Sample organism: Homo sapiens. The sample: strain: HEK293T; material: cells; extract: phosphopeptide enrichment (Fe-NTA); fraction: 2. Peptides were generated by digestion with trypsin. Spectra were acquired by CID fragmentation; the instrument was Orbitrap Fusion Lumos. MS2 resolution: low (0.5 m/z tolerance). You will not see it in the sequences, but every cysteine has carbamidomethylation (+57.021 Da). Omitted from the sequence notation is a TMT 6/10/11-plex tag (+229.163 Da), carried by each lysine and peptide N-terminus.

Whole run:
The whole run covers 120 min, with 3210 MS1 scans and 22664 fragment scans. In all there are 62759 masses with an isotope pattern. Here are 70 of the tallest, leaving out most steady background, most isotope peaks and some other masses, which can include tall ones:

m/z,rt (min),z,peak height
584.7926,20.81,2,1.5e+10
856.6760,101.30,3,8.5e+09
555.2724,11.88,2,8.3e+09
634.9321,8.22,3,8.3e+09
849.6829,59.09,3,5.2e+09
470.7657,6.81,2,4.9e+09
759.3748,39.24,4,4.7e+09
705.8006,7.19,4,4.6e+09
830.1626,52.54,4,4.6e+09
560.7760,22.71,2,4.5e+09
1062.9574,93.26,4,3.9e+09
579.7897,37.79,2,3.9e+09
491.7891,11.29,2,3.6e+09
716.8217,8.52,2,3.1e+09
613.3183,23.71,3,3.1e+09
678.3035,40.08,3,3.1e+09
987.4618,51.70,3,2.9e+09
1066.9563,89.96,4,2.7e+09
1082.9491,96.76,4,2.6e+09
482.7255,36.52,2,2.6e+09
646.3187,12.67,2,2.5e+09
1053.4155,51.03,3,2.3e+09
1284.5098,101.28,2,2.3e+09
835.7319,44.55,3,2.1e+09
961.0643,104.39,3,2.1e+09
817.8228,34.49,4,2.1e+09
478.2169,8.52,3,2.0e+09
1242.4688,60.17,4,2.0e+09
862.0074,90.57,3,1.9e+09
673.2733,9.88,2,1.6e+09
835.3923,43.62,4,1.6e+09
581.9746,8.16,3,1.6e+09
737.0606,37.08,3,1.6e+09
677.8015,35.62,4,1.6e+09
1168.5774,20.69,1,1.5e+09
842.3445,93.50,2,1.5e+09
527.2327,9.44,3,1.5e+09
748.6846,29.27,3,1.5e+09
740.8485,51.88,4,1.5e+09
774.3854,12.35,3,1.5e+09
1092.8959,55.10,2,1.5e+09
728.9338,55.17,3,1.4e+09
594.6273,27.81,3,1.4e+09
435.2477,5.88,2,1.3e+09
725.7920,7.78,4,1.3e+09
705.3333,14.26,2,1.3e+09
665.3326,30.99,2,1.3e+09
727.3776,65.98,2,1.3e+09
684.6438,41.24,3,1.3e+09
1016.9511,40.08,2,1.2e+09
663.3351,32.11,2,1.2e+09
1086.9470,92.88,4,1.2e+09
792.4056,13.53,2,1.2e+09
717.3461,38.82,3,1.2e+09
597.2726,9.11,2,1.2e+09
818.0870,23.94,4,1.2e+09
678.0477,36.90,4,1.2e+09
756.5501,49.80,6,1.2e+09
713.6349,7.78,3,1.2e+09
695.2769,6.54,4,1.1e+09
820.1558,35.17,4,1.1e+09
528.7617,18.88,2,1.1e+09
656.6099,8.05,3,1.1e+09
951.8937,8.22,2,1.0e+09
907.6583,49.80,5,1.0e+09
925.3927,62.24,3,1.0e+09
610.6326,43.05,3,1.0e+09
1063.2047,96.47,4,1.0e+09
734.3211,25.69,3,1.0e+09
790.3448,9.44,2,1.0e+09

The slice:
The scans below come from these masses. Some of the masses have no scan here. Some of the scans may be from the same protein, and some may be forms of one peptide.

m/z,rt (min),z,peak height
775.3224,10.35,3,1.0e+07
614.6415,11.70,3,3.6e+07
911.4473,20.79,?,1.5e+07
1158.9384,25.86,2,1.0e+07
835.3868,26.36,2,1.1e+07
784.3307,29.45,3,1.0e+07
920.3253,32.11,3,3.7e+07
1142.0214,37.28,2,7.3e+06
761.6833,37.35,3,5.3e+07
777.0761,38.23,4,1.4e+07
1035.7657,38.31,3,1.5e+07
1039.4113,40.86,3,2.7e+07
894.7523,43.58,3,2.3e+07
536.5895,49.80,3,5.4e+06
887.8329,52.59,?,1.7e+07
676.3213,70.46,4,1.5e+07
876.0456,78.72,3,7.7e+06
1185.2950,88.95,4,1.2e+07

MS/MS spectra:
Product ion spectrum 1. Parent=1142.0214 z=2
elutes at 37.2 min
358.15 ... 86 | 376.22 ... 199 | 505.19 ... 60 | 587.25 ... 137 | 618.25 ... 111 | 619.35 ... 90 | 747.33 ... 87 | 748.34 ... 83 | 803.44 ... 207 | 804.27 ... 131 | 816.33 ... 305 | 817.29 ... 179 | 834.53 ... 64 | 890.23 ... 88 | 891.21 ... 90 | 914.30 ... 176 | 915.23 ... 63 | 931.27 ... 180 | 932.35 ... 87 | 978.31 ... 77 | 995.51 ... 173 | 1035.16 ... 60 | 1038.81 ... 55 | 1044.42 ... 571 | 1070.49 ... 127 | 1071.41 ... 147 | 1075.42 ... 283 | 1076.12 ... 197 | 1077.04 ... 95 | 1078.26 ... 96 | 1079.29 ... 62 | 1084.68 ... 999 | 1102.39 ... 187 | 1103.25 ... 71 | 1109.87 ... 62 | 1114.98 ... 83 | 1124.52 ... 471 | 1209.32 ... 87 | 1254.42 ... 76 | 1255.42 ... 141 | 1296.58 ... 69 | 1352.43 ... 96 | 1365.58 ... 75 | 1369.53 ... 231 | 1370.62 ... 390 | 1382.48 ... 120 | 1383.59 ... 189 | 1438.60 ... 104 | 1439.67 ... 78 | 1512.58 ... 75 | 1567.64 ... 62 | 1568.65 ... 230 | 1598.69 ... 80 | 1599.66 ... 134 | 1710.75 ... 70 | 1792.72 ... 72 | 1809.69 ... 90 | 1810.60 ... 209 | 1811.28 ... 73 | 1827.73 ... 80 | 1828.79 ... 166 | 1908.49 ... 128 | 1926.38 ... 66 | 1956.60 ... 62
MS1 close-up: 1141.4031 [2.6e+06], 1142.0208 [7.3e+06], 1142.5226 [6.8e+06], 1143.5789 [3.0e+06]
First choice: QTQSESSNYDS[Phospho]ELEK
ID confidence: almost certain
Other candidates: nothing close
From: Transcriptional regulator ATRX (ATRX, P46100)
Matched peaks: 358.15 -> b1, 376.22 -> y1, 505.19 -> y2, 587.25 -> b3, 618.25 -> y3, 747.33 -> y4, 803.44 -> b5, 804.27 -> b5 13C, 816.33 -> y5-H3PO4, 817.29 -> y5-H3PO4 13C, 890.23 -> b6, 914.30 -> y5, 915.23 -> y5 13C, 1254.42 -> b9, 1352.43 -> b10-NH3, 1369.53 -> b10, 1382.48 -> y10-H3PO4, 1438.60 -> b11-H3PO4, 1439.67 -> b11-H3PO4 13C, 1567.64 -> b12-H3PO4, 1598.69 -> y12-H3PO4, 1809.69 -> b14-H3PO4, 1827.73 -> y14-H3PO4

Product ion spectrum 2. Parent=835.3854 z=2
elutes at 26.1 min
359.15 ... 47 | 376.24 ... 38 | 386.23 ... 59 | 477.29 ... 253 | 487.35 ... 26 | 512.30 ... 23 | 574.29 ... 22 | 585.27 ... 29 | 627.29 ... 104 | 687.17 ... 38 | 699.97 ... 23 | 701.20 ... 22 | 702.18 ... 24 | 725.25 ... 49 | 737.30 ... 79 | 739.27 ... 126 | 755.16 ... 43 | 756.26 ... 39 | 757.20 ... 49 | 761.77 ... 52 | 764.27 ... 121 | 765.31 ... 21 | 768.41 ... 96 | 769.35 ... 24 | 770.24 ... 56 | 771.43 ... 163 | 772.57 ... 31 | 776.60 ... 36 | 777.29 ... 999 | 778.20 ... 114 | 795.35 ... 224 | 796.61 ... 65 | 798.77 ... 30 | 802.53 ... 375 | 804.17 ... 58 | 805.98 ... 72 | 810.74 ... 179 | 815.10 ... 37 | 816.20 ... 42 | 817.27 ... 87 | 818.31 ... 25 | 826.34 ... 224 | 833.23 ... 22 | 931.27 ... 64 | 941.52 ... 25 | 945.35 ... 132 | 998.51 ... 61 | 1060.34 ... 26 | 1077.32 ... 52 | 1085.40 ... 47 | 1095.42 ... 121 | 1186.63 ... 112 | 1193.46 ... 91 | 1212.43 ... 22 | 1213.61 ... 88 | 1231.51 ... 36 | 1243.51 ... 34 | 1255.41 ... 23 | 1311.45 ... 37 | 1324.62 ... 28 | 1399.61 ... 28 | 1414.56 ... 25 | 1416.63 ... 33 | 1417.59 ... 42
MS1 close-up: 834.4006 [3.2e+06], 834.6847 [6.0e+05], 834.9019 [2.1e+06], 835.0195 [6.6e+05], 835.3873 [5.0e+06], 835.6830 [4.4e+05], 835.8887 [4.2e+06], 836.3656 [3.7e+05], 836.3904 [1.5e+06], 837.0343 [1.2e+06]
First choice: SS[Phospho]TSGSDFDTK
ID confidence: about even
Other candidates: S[Phospho]STSGSDFDTK (about even)
The doubt is over which residue is modified.
From: Transcriptional regulator ATRX (ATRX, P46100)
Matched peaks (top candidate): 359.15 -> y1-NH3, 376.24 -> y1, 386.23 -> b2-H3PO4, 477.29 -> y2, 487.35 -> b3-H3PO4, 585.27 -> b3, 739.27 -> y4, 816.20 -> b6, 826.34 -> precursor-H2O++, 833.23 -> b7-H3PO4, 931.27 -> b7, 941.52 -> y6, 998.51 -> y7, 1060.34 -> b8-H2O, 1095.42 -> b9-H3PO4, 1186.63 -> y9, 1193.46 -> b9

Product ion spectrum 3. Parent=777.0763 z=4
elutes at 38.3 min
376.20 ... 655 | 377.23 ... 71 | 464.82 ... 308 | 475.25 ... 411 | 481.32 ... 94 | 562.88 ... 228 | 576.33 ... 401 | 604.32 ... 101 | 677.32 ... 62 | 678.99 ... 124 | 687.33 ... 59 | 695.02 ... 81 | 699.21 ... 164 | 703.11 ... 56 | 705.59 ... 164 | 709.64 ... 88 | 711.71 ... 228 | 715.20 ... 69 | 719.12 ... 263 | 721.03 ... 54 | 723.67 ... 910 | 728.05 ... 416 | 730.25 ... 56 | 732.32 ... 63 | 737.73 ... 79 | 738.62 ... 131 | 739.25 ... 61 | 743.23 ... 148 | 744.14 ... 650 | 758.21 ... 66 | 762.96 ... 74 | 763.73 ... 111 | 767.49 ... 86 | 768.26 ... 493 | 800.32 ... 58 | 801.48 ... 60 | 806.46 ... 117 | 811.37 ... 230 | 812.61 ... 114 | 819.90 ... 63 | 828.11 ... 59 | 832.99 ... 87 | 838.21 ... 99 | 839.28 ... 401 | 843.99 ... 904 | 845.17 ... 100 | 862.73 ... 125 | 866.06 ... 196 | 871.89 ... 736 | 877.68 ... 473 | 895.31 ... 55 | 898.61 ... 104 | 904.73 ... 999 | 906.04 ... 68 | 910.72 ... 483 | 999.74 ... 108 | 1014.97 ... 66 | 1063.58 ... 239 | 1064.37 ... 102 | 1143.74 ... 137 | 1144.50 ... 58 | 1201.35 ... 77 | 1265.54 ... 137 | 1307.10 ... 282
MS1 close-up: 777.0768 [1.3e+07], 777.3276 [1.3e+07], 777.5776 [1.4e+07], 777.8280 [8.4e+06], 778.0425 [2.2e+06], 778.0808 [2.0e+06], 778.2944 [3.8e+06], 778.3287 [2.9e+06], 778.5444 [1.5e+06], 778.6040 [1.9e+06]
First choice: RPTETNPVT[Phospho]S[Phospho]NS[Phospho]DEECNETVK
ID confidence: highly likely
Other candidates: nothing close
From: Transcriptional regulator ATRX (ATRX, P46100)
Matched peaks: 376.20 -> y1, 377.23 -> y1 13C, 464.82 -> b6++, 475.25 -> y2, 562.88 -> b8++, 576.33 -> y3, 604.32 -> b9-H3PO4++, 687.33 -> y4-H2O, 705.59 -> y4, 728.05 -> b10-H2O++, 768.26 -> y11-H3PO4++, 801.48 -> y5-H2O, 828.11 -> b12-H3PO4++, 877.68 -> b12++, 999.74 -> b14++, 1014.97 -> b15-H3PO4++, 1143.74 -> b16++, 1265.54 -> b18++, 1307.10 -> b19-H2O++

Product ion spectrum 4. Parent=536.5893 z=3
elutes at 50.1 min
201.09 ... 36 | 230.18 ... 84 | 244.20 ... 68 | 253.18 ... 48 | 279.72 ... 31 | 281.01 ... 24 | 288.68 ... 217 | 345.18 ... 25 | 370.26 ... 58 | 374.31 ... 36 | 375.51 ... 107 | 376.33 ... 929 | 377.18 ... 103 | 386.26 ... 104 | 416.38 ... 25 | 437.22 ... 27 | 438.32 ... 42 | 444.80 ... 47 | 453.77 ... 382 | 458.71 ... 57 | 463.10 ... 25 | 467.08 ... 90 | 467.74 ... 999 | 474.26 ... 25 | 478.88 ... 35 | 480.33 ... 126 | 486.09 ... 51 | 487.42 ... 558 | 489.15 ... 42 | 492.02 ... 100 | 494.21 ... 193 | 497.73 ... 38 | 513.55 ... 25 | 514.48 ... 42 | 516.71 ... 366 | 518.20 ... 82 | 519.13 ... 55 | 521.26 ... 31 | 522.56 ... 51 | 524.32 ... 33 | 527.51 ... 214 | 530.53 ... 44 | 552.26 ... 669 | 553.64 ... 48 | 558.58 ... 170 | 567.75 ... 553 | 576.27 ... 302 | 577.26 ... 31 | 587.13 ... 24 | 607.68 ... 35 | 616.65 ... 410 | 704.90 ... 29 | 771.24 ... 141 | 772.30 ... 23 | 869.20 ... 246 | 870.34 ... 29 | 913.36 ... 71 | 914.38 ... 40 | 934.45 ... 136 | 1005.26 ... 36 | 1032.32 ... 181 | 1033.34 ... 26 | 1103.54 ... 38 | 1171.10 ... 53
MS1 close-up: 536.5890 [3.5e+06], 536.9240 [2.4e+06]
First choice: DELS[Phospho]DYAEK
ID confidence: almost certain
Other candidates: nothing close
From: Transcriptional regulator ATRX (ATRX, P46100)
Matched peaks: 253.18 -> y2++, 288.68 -> y3++, 345.18 -> b1, 370.26 -> y4++, 376.33 -> y1, 377.18 -> y1 13C, 386.26 -> b5-H3PO4++, 467.74 -> b6-H3PO4++, 474.26 -> b2, 516.71 -> b6++, 552.26 -> b7++, 567.75 -> y7++ or b8-H3PO4++, 576.27 -> y3, 577.26 -> y3 13C, 587.13 -> b3, 616.65 -> b8++, 771.24 -> b5-H3PO4, 772.30 -> b5-H3PO4 13C, 869.20 -> b5, 870.34 -> b5 13C, 934.45 -> b6-H3PO4, 1005.26 -> b7-H3PO4, 1032.32 -> b6, 1033.34 -> b6 13C, 1103.54 -> b7

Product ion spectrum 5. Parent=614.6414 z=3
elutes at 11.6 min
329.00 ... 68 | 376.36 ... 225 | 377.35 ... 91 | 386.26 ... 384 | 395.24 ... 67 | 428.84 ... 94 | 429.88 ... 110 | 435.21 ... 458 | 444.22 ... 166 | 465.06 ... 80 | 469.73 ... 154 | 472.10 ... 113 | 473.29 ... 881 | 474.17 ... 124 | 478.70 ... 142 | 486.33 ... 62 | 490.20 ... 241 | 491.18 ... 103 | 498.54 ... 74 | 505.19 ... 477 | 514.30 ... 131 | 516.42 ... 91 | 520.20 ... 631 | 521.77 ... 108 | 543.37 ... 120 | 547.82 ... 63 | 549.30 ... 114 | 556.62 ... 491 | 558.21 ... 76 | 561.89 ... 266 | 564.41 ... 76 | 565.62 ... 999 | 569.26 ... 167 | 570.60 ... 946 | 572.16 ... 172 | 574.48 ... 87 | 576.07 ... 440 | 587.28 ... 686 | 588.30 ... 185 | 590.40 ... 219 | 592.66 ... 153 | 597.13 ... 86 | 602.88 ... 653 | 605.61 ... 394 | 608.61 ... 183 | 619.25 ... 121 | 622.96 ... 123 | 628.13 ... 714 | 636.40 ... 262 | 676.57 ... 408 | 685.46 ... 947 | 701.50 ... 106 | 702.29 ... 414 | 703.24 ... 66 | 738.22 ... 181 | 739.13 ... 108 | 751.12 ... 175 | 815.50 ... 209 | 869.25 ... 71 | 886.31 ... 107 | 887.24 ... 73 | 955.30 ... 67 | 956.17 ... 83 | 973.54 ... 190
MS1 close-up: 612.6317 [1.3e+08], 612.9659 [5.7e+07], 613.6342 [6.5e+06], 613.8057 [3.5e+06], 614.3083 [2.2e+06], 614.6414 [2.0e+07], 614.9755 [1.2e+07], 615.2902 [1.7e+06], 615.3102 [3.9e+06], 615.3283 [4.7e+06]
First choice: RNS[Phospho]SDSAIDNPK
ID confidence: highly likely
Other candidates: RNSS[Phospho]DSAIDNPK (less likely)
The doubt is over which residue is modified.
From: Transcriptional regulator ATRX (ATRX, P46100)
Matched peaks (top candidate): 329.00 -> b4-H3PO4++, 376.36 -> y1, 386.26 -> b1, 429.88 -> b6-H3PO4++, 435.21 -> b5++, 444.22 -> y6++, 469.73 -> b6-H2O++, 473.29 -> y2, 474.17 -> y2 13C, 478.70 -> b6++, 505.19 -> b7-H2O++, 514.30 -> b7++, 521.77 -> b8-H3PO4++, 561.89 -> b8-H2O++, 569.26 -> b3-H3PO4 or y3-H2O, 570.60 -> b8++, 587.28 -> y3, 619.25 -> b9-H2O++, 622.96 -> y10-H3PO4++, 628.13 -> b9++, 636.40 -> b10-H3PO4++, 685.46 -> b10++, 702.29 -> y4, 703.24 -> y4 13C, 815.50 -> y5, 869.25 -> b5, 973.54 -> y7

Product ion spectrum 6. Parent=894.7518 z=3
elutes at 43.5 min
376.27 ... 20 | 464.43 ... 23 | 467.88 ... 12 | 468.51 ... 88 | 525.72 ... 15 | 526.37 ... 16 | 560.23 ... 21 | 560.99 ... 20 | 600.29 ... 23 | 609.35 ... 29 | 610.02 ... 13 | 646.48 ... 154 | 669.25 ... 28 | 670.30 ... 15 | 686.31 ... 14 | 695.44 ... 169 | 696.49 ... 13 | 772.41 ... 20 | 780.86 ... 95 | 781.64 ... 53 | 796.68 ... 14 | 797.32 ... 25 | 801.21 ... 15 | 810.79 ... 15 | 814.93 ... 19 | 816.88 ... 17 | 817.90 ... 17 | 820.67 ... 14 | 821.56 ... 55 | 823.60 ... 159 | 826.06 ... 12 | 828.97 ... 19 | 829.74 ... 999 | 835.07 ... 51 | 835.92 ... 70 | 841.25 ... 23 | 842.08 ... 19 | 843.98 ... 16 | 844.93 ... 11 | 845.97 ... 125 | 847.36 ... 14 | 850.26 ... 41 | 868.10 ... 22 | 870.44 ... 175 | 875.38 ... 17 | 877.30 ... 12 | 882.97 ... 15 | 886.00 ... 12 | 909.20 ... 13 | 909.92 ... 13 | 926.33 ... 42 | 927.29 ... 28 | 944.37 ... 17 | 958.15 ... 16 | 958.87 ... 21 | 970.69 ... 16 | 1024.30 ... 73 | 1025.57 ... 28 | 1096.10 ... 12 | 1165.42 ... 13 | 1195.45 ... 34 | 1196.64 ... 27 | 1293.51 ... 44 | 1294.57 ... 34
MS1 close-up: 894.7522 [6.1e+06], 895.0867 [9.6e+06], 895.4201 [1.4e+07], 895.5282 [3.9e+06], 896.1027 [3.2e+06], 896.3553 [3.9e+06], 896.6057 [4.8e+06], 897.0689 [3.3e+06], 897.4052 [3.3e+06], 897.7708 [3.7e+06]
First choice: AGLES[Phospho]GAEPGDGDS[Phospho]DTTKK
ID confidence: highly likely
Other candidates: nothing close
From: H/ACA ribonucleoprotein complex subunit DKC1 (DKC1, O60832)
Matched peaks: 376.27 -> y1, 468.51 -> y4++, 560.23 -> y6-H3PO4++, 600.29 -> b4, 609.35 -> y6++, 646.48 -> y8-H3PO4++, 669.25 -> b5-H3PO4, 670.30 -> b5-H3PO4 13C, 695.44 -> y8++ or y15+++, 780.86 -> y11-H3PO4++, 797.32 -> b7-H3PO4, 829.74 -> y11++, 1024.30 -> b8, 1195.45 -> b11-H3PO4, 1196.64 -> b11-H3PO4 13C, 1293.51 -> b11, 1294.57 -> b11 13C

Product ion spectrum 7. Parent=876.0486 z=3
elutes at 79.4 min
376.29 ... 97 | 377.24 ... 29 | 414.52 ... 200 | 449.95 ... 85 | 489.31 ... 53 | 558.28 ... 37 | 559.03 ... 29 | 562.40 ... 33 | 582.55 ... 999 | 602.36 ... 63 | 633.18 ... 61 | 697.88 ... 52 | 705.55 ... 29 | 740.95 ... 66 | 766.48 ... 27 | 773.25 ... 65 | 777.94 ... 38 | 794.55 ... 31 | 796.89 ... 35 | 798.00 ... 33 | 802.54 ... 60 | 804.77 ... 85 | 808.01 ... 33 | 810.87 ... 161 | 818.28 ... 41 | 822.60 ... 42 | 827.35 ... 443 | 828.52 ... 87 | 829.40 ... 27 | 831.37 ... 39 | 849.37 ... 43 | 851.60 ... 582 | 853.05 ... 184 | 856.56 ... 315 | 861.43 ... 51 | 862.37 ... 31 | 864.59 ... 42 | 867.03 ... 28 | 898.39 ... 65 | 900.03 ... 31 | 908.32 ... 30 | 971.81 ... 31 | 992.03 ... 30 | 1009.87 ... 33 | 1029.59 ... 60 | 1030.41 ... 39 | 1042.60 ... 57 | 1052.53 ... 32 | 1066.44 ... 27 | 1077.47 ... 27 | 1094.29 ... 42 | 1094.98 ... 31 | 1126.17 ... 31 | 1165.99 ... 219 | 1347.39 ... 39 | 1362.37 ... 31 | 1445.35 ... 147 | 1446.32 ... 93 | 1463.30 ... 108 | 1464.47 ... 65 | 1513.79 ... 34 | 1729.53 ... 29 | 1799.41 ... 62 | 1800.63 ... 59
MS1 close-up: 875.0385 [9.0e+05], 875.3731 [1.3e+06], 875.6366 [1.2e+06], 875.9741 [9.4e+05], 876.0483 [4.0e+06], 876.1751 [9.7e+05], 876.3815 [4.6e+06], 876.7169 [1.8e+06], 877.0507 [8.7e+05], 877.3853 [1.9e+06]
First choice: ES[Phospho]ES[Phospho]ES[Phospho]DETPPAAPQLIK
ID confidence: more likely than not
Other candidates: ESES[Phospho]ES[Phospho]DET[Phospho]PPAAPQLIK (less likely)
The doubt is over which residue is modified.
From: H/ACA ribonucleoprotein complex subunit DKC1 (DKC1, O60832), if the peptide is right
Matched peaks (top candidate): 376.29 -> y1, 377.24 -> y1 13C, 414.52 -> y5++, 449.95 -> y6++, 489.31 -> y2, 582.55 -> y9++, 602.36 -> y3, 827.35 -> y5, 828.52 -> y5 13C, 851.60 -> b13-H3PO4++, 853.05 -> b5-H3PO4, 864.59 -> b12++, 898.39 -> y6, 1066.44 -> y8, 1362.37 -> b8, 1445.35 -> b9-H2O, 1446.32 -> b9-H2O 13C, 1463.30 -> b9, 1464.47 -> b9 13C, 1799.41 -> b13

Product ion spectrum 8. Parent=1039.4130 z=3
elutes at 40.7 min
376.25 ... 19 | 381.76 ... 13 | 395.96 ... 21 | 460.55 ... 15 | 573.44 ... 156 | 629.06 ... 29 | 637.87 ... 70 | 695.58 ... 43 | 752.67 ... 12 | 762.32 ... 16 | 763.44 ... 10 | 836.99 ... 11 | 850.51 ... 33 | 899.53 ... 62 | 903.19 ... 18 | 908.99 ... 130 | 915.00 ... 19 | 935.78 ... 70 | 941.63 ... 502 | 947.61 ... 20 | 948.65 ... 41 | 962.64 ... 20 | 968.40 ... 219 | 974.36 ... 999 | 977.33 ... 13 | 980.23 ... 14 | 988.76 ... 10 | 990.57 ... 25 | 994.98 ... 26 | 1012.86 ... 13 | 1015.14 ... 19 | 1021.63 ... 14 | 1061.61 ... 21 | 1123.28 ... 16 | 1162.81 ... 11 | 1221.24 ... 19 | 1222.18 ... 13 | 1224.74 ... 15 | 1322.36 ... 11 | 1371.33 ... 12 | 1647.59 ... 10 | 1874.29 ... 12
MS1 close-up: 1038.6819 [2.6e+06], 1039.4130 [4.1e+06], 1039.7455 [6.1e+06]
First choice: ANLS[Phospho]S[Phospho]DEDGS[Phospho]S[Phospho]DDEPEEGKK
ID confidence: more likely than not
Other candidates: nothing close
From: Transcriptional regulator ATRX (ATRX, P46100), if the peptide is right
Matched peaks: 395.96 -> y3++, 573.44 -> y6++, 629.06 -> y7-H2O++, 637.87 -> y7++, 899.53 -> y12-H3PO4++, 948.65 -> y12++, 1061.61 -> y14-H2O++

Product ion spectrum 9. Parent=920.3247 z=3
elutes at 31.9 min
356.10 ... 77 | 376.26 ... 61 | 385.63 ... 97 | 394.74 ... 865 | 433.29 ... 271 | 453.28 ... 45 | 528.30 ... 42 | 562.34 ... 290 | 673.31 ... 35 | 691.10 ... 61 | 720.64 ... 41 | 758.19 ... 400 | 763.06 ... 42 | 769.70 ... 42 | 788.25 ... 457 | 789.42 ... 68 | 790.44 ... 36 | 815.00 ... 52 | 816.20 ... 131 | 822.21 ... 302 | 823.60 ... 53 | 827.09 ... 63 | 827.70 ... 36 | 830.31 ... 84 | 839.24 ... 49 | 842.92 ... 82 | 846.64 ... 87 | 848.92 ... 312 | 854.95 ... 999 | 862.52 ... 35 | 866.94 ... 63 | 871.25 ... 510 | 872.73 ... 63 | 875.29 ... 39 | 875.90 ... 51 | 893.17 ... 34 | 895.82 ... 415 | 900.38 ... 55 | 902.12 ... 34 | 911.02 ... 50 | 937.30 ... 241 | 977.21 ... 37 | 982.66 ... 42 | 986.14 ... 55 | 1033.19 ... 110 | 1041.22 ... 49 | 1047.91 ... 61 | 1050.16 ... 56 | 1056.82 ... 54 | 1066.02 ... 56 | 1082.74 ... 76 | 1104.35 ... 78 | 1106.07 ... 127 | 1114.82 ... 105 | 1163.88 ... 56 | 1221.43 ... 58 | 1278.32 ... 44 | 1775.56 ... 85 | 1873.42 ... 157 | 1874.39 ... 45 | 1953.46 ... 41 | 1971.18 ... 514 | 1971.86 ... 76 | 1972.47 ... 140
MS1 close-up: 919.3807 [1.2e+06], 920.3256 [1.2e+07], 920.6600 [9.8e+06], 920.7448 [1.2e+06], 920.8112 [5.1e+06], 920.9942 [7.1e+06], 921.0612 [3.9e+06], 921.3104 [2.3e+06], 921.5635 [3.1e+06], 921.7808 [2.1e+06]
First choice: ANLS[Phospho]S[Phospho]DEDGS[Phospho]S[Phospho]DDEPEEGK
ID confidence: almost certain
Other candidates: nothing close
From: Transcriptional regulator ATRX (ATRX, P46100)
Matched peaks: 376.26 -> y1, 385.63 -> y5-H2O++, 394.74 -> y5++, 433.29 -> y2, 528.30 -> b3, 562.34 -> y3, 673.31 -> y4-H2O, 691.10 -> y4, 720.64 -> y11-H3PO4++, 758.19 -> b11-H3PO4++, 769.70 -> y11++, 788.25 -> y5, 789.42 -> y5 13C, 815.00 -> b12-H3PO4++, 827.09 -> y12++, 842.92 -> y13-H3PO4++, 854.95 -> b12-H2O++, 872.73 -> b13-H3PO4++, 937.30 -> b14-H3PO4++, 977.21 -> b6, 1033.19 -> y15++, 1050.16 -> b16-H3PO4++, 1106.07 -> b7, 1114.82 -> b17-H3PO4++, 1278.32 -> b9, 1873.42 -> b14-H3PO4, 1874.39 -> b14-H3PO4 13C, 1953.46 -> b14-H2O, 1971.18 -> b14

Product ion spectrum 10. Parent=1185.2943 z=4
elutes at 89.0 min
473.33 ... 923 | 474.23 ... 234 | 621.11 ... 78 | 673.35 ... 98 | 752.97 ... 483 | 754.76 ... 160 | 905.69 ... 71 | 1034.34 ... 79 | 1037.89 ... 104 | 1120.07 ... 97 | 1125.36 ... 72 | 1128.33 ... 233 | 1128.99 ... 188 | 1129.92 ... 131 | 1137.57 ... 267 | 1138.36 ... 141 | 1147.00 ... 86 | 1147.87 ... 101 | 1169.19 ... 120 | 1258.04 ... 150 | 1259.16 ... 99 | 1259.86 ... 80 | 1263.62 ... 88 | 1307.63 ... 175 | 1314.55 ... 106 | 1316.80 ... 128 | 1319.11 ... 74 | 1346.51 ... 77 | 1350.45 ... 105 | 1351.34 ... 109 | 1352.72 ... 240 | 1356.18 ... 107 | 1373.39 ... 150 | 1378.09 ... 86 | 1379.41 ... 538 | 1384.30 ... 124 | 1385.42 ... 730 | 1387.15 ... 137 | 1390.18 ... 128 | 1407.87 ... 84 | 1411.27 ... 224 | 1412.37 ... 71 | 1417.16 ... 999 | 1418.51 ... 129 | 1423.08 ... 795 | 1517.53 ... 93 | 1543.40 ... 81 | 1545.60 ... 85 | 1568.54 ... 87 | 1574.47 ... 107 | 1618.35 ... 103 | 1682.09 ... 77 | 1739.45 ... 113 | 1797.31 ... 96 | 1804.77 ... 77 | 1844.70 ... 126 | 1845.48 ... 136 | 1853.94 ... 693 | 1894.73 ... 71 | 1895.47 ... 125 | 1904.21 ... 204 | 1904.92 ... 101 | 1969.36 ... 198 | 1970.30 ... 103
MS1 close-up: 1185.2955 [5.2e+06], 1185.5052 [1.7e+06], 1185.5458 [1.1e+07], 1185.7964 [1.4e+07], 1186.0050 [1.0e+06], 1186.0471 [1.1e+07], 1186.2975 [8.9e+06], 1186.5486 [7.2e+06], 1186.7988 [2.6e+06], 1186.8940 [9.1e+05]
First choice: YVES[Phospho]DDEKPLDDETVNEDASNENSENDITMQSLPK
ID confidence: more likely than not
Other candidates: YVESDDEKPLDDET[Phospho]VNEDASNENSENDITMQSLPK (less likely); Y[Phospho]VESDDEKPLDDETVNEDASNENSENDITMQSLPK (less likely)
The doubt is over which residue is modified.
From: Transcriptional regulator ATRX (ATRX, P46100)
Matched peaks (top candidate): 473.33 -> y2, 474.23 -> y2 13C, 621.11 -> b3, 673.35 -> y4, 752.97 -> b8++ or y11++, 1037.89 -> b13++, 1137.57 -> b15++, 1307.63 -> b18-H2O++, 1316.80 -> b18++, 1346.51 -> b20-H3PO4++, 1373.39 -> y32+++, 1517.53 -> b22++, 1574.47 -> b23++, 1682.09 -> b25++, 1739.45 -> b26++, 1804.77 -> b28-H3PO4++, 1894.73 -> b29-H2O++, 1904.21 -> b29++, 1969.36 -> b30++

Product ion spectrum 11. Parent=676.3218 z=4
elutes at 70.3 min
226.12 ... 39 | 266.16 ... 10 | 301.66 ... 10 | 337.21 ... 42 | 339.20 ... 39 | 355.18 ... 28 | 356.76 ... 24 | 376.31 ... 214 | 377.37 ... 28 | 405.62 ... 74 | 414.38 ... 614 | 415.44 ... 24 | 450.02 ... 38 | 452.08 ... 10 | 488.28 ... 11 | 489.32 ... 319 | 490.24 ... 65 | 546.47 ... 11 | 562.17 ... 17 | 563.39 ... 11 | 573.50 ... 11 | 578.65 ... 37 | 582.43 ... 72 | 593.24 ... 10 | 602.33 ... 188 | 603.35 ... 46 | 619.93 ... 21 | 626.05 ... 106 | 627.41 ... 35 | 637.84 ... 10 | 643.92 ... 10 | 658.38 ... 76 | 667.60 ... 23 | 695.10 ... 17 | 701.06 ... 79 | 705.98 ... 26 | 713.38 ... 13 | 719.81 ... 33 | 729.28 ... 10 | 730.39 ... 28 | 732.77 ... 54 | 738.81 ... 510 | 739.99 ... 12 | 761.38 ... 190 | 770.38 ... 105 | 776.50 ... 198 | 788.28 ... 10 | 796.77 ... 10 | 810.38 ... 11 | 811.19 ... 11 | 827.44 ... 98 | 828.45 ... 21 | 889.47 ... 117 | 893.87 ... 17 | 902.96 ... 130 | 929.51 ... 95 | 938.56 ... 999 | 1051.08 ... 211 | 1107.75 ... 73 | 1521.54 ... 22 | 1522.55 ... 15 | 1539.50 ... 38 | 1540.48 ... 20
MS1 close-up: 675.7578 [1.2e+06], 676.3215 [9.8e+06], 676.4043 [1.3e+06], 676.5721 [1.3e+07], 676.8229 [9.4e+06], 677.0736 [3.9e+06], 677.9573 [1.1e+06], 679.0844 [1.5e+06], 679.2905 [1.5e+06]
First choice: RES[Phospho]ESES[Phospho]DETPPAAPQLIK
ID confidence: less likely
Other candidates: RES[Phospho]ES[Phospho]ESDETPPAAPQLIK (less likely); RESESES[Phospho]DET[Phospho]PPAAPQLIK (less likely); RES[Phospho]ESESDET[Phospho]PPAAPQLIK (less likely)
The doubt is over which residue is modified.
From: H/ACA ribonucleoprotein complex subunit DKC1 (DKC1, O60832)
Matched peaks (top candidate): 376.31 -> y1, 377.37 -> y1 13C, 414.38 -> y5++, 489.32 -> y2, 490.24 -> y2 13C, 582.43 -> y9++, 602.33 -> y3, 603.35 -> y3 13C, 719.81 -> b9++, 730.39 -> y4, 761.38 -> b10-H2O++, 770.38 -> b10++, 827.44 -> y5, 828.45 -> y5 13C, 889.47 -> b14-H3PO4++, 902.96 -> b13++ or y14++, 929.51 -> b14-H2O++ or b6-H3PO4, 938.56 -> b14++, 1051.08 -> b16++, 1107.75 -> b17++, 1521.54 -> b10-H2O, 1522.55 -> b10-H2O 13C, 1539.50 -> b10, 1540.48 -> b10 13C

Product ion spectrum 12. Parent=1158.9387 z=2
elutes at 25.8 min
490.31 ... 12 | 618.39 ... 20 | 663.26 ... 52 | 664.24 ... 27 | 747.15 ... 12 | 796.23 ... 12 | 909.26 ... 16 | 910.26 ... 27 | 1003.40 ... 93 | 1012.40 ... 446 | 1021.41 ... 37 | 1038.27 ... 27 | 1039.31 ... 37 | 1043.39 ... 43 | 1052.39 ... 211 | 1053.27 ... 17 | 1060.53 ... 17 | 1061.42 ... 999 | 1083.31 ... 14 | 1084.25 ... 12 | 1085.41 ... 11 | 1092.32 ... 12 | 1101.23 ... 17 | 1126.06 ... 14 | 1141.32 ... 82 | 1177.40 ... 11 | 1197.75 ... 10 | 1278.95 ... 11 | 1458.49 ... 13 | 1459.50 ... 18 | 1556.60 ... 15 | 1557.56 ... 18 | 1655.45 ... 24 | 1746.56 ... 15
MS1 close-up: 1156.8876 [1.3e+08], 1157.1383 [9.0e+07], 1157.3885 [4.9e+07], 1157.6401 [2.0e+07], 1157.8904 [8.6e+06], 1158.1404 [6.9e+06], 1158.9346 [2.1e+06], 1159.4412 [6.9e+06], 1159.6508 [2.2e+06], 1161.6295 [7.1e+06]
First choice: MEQQYES[Phospho]S[Phospho]S[Phospho]DGTEK
ID confidence: about even
Other candidates: MEQQYES[Phospho]S[Phospho]SDGT[Phospho]EK (less likely); MEQQYES[Phospho]SS[Phospho]DGT[Phospho]EK (less likely)
The doubt is over which residue is modified.
From: Transcriptional regulator ATRX (ATRX, P46100), if the peptide is right
Matched peaks (top candidate): 618.39 -> b3, 663.26 -> y4, 664.24 -> y4 13C, 1021.41 -> b6-NH3, 1038.27 -> b6

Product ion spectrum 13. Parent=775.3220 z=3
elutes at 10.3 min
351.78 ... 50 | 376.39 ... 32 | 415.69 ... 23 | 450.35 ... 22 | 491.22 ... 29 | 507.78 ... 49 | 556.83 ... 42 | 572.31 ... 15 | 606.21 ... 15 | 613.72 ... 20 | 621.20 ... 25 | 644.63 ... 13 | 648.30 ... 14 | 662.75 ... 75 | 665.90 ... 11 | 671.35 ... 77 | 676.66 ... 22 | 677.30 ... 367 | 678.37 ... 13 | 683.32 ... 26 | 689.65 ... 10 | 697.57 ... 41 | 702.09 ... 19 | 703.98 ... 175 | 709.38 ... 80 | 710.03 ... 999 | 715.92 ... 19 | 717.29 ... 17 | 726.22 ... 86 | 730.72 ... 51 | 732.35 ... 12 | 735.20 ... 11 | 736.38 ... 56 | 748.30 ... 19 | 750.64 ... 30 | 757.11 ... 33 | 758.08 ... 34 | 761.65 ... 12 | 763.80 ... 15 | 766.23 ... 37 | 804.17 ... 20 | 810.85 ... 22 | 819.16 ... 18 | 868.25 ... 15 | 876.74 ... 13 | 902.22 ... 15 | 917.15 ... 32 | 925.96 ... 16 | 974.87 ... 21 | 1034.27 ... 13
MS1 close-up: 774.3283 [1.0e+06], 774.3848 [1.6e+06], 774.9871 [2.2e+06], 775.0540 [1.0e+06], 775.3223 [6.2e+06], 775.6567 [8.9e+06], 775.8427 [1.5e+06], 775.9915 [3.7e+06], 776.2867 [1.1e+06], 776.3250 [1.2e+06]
First choice: KDQS[Phospho]DET[Phospho]S[Phospho]EDDK
ID confidence: highly likely
Other candidates: nothing close
From: Transcriptional regulator ATRX (ATRX, P46100)
Matched peaks: 351.78 -> b2++, 376.39 -> y1, 450.35 -> b4-H3PO4++, 491.22 -> y2, 507.78 -> b5-H3PO4++, 556.83 -> b5++, 621.20 -> b6++, 662.75 -> b7-H3PO4++, 810.85 -> b9-H3PO4++, 974.87 -> b11++

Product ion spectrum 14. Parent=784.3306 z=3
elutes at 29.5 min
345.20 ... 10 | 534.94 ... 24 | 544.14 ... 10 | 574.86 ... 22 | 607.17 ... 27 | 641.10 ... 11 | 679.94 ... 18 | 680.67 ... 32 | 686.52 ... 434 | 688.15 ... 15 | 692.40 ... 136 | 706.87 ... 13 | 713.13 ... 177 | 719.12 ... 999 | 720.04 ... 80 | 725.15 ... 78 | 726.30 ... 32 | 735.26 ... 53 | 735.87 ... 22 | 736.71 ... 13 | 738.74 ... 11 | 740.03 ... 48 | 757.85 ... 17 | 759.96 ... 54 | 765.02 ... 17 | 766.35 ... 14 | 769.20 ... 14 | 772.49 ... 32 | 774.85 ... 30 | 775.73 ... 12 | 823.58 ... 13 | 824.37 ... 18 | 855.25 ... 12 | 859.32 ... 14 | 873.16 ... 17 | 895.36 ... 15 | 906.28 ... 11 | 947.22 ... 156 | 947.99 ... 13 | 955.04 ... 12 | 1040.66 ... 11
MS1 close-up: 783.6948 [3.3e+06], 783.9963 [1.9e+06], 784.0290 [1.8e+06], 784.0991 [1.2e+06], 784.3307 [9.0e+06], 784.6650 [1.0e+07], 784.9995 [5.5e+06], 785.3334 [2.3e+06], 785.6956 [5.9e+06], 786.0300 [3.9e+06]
First choice: DFDS[Phospho]S[Phospho]EDEKHS[Phospho]K
ID confidence: more likely than not
Other candidates: nothing close
From: Transcriptional regulator ATRX (ATRX, P46100), if the peptide is right
Matched peaks: 534.94 -> y5-H3PO4++, 607.17 -> b3

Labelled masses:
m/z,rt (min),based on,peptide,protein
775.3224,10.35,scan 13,KDQS[Phospho]DET[Phospho]S[Phospho]EDDK,ATRX
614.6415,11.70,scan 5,RNS[Phospho]SDSAIDNPK (site uncertain),ATRX
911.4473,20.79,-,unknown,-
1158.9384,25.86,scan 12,MEQQYES[Phospho]S[Phospho]S[Phospho]DGTEK (uncertain),"ATRX, if the peptide is right"
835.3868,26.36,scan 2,SS[Phospho]TSGSDFDTK (site uncertain),ATRX
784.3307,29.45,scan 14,DFDS[Phospho]S[Phospho]EDEKHS[Phospho]K (uncertain),"ATRX, if the peptide is right"
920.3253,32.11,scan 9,ANLS[Phospho]S[Phospho]DEDGS[Phospho]S[Phospho]DDEPEEGK,ATRX
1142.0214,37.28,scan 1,QTQSESSNYDS[Phospho]ELEK,ATRX
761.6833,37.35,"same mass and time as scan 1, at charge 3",QTQSESSNYDS[Phospho]ELEK,ATRX
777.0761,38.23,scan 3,RPTETNPVT[Phospho]S[Phospho]NS[Phospho]DEECNETVK,ATRX
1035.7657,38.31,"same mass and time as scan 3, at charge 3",RPTETNPVT[Phospho]S[Phospho]NS[Phospho]DEECNETVK,ATRX
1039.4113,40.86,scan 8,ANLS[Phospho]S[Phospho]DEDGS[Phospho]S[Phospho]DDEPEEGKK (uncertain),"ATRX, if the peptide is right"
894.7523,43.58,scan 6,AGLES[Phospho]GAEPGDGDS[Phospho]DTTKK,DKC1
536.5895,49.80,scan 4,DELS[Phospho]DYAEK,ATRX
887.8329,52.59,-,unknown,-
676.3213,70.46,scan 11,RES[Phospho]ESES[Phospho]DETPPAAPQLIK (site uncertain),DKC1
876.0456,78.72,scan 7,ES[Phospho]ES[Phospho]ES[Phospho]DETPPAAPQLIK (uncertain),"DKC1, if the peptide is right"
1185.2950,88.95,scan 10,YVES[Phospho]DDEKPLDDETVNEDASNENSENDITMQSLPK (site uncertain),ATRX

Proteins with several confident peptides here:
- Scans 1, 2, 3, 4, 5, 9, 10 and 13: 8 peptides of Transcriptional regulator ATRX (ATRX, P46100). These scans cover residues 89-123, 666-686, 701-712, 783-793, 809-823, 971-982, 1058-1066 and 1282-1300 of its 2492 residues. Scans 8, 12 and 14 may belong here too.
- Scans 6 and 11: 2 peptides of H/ACA ribonucleoprotein complex subunit DKC1 (DKC1, O60832). These scans cover residues 449-467 and 481-499 of its 514 residues. Scan 7 may belong here too.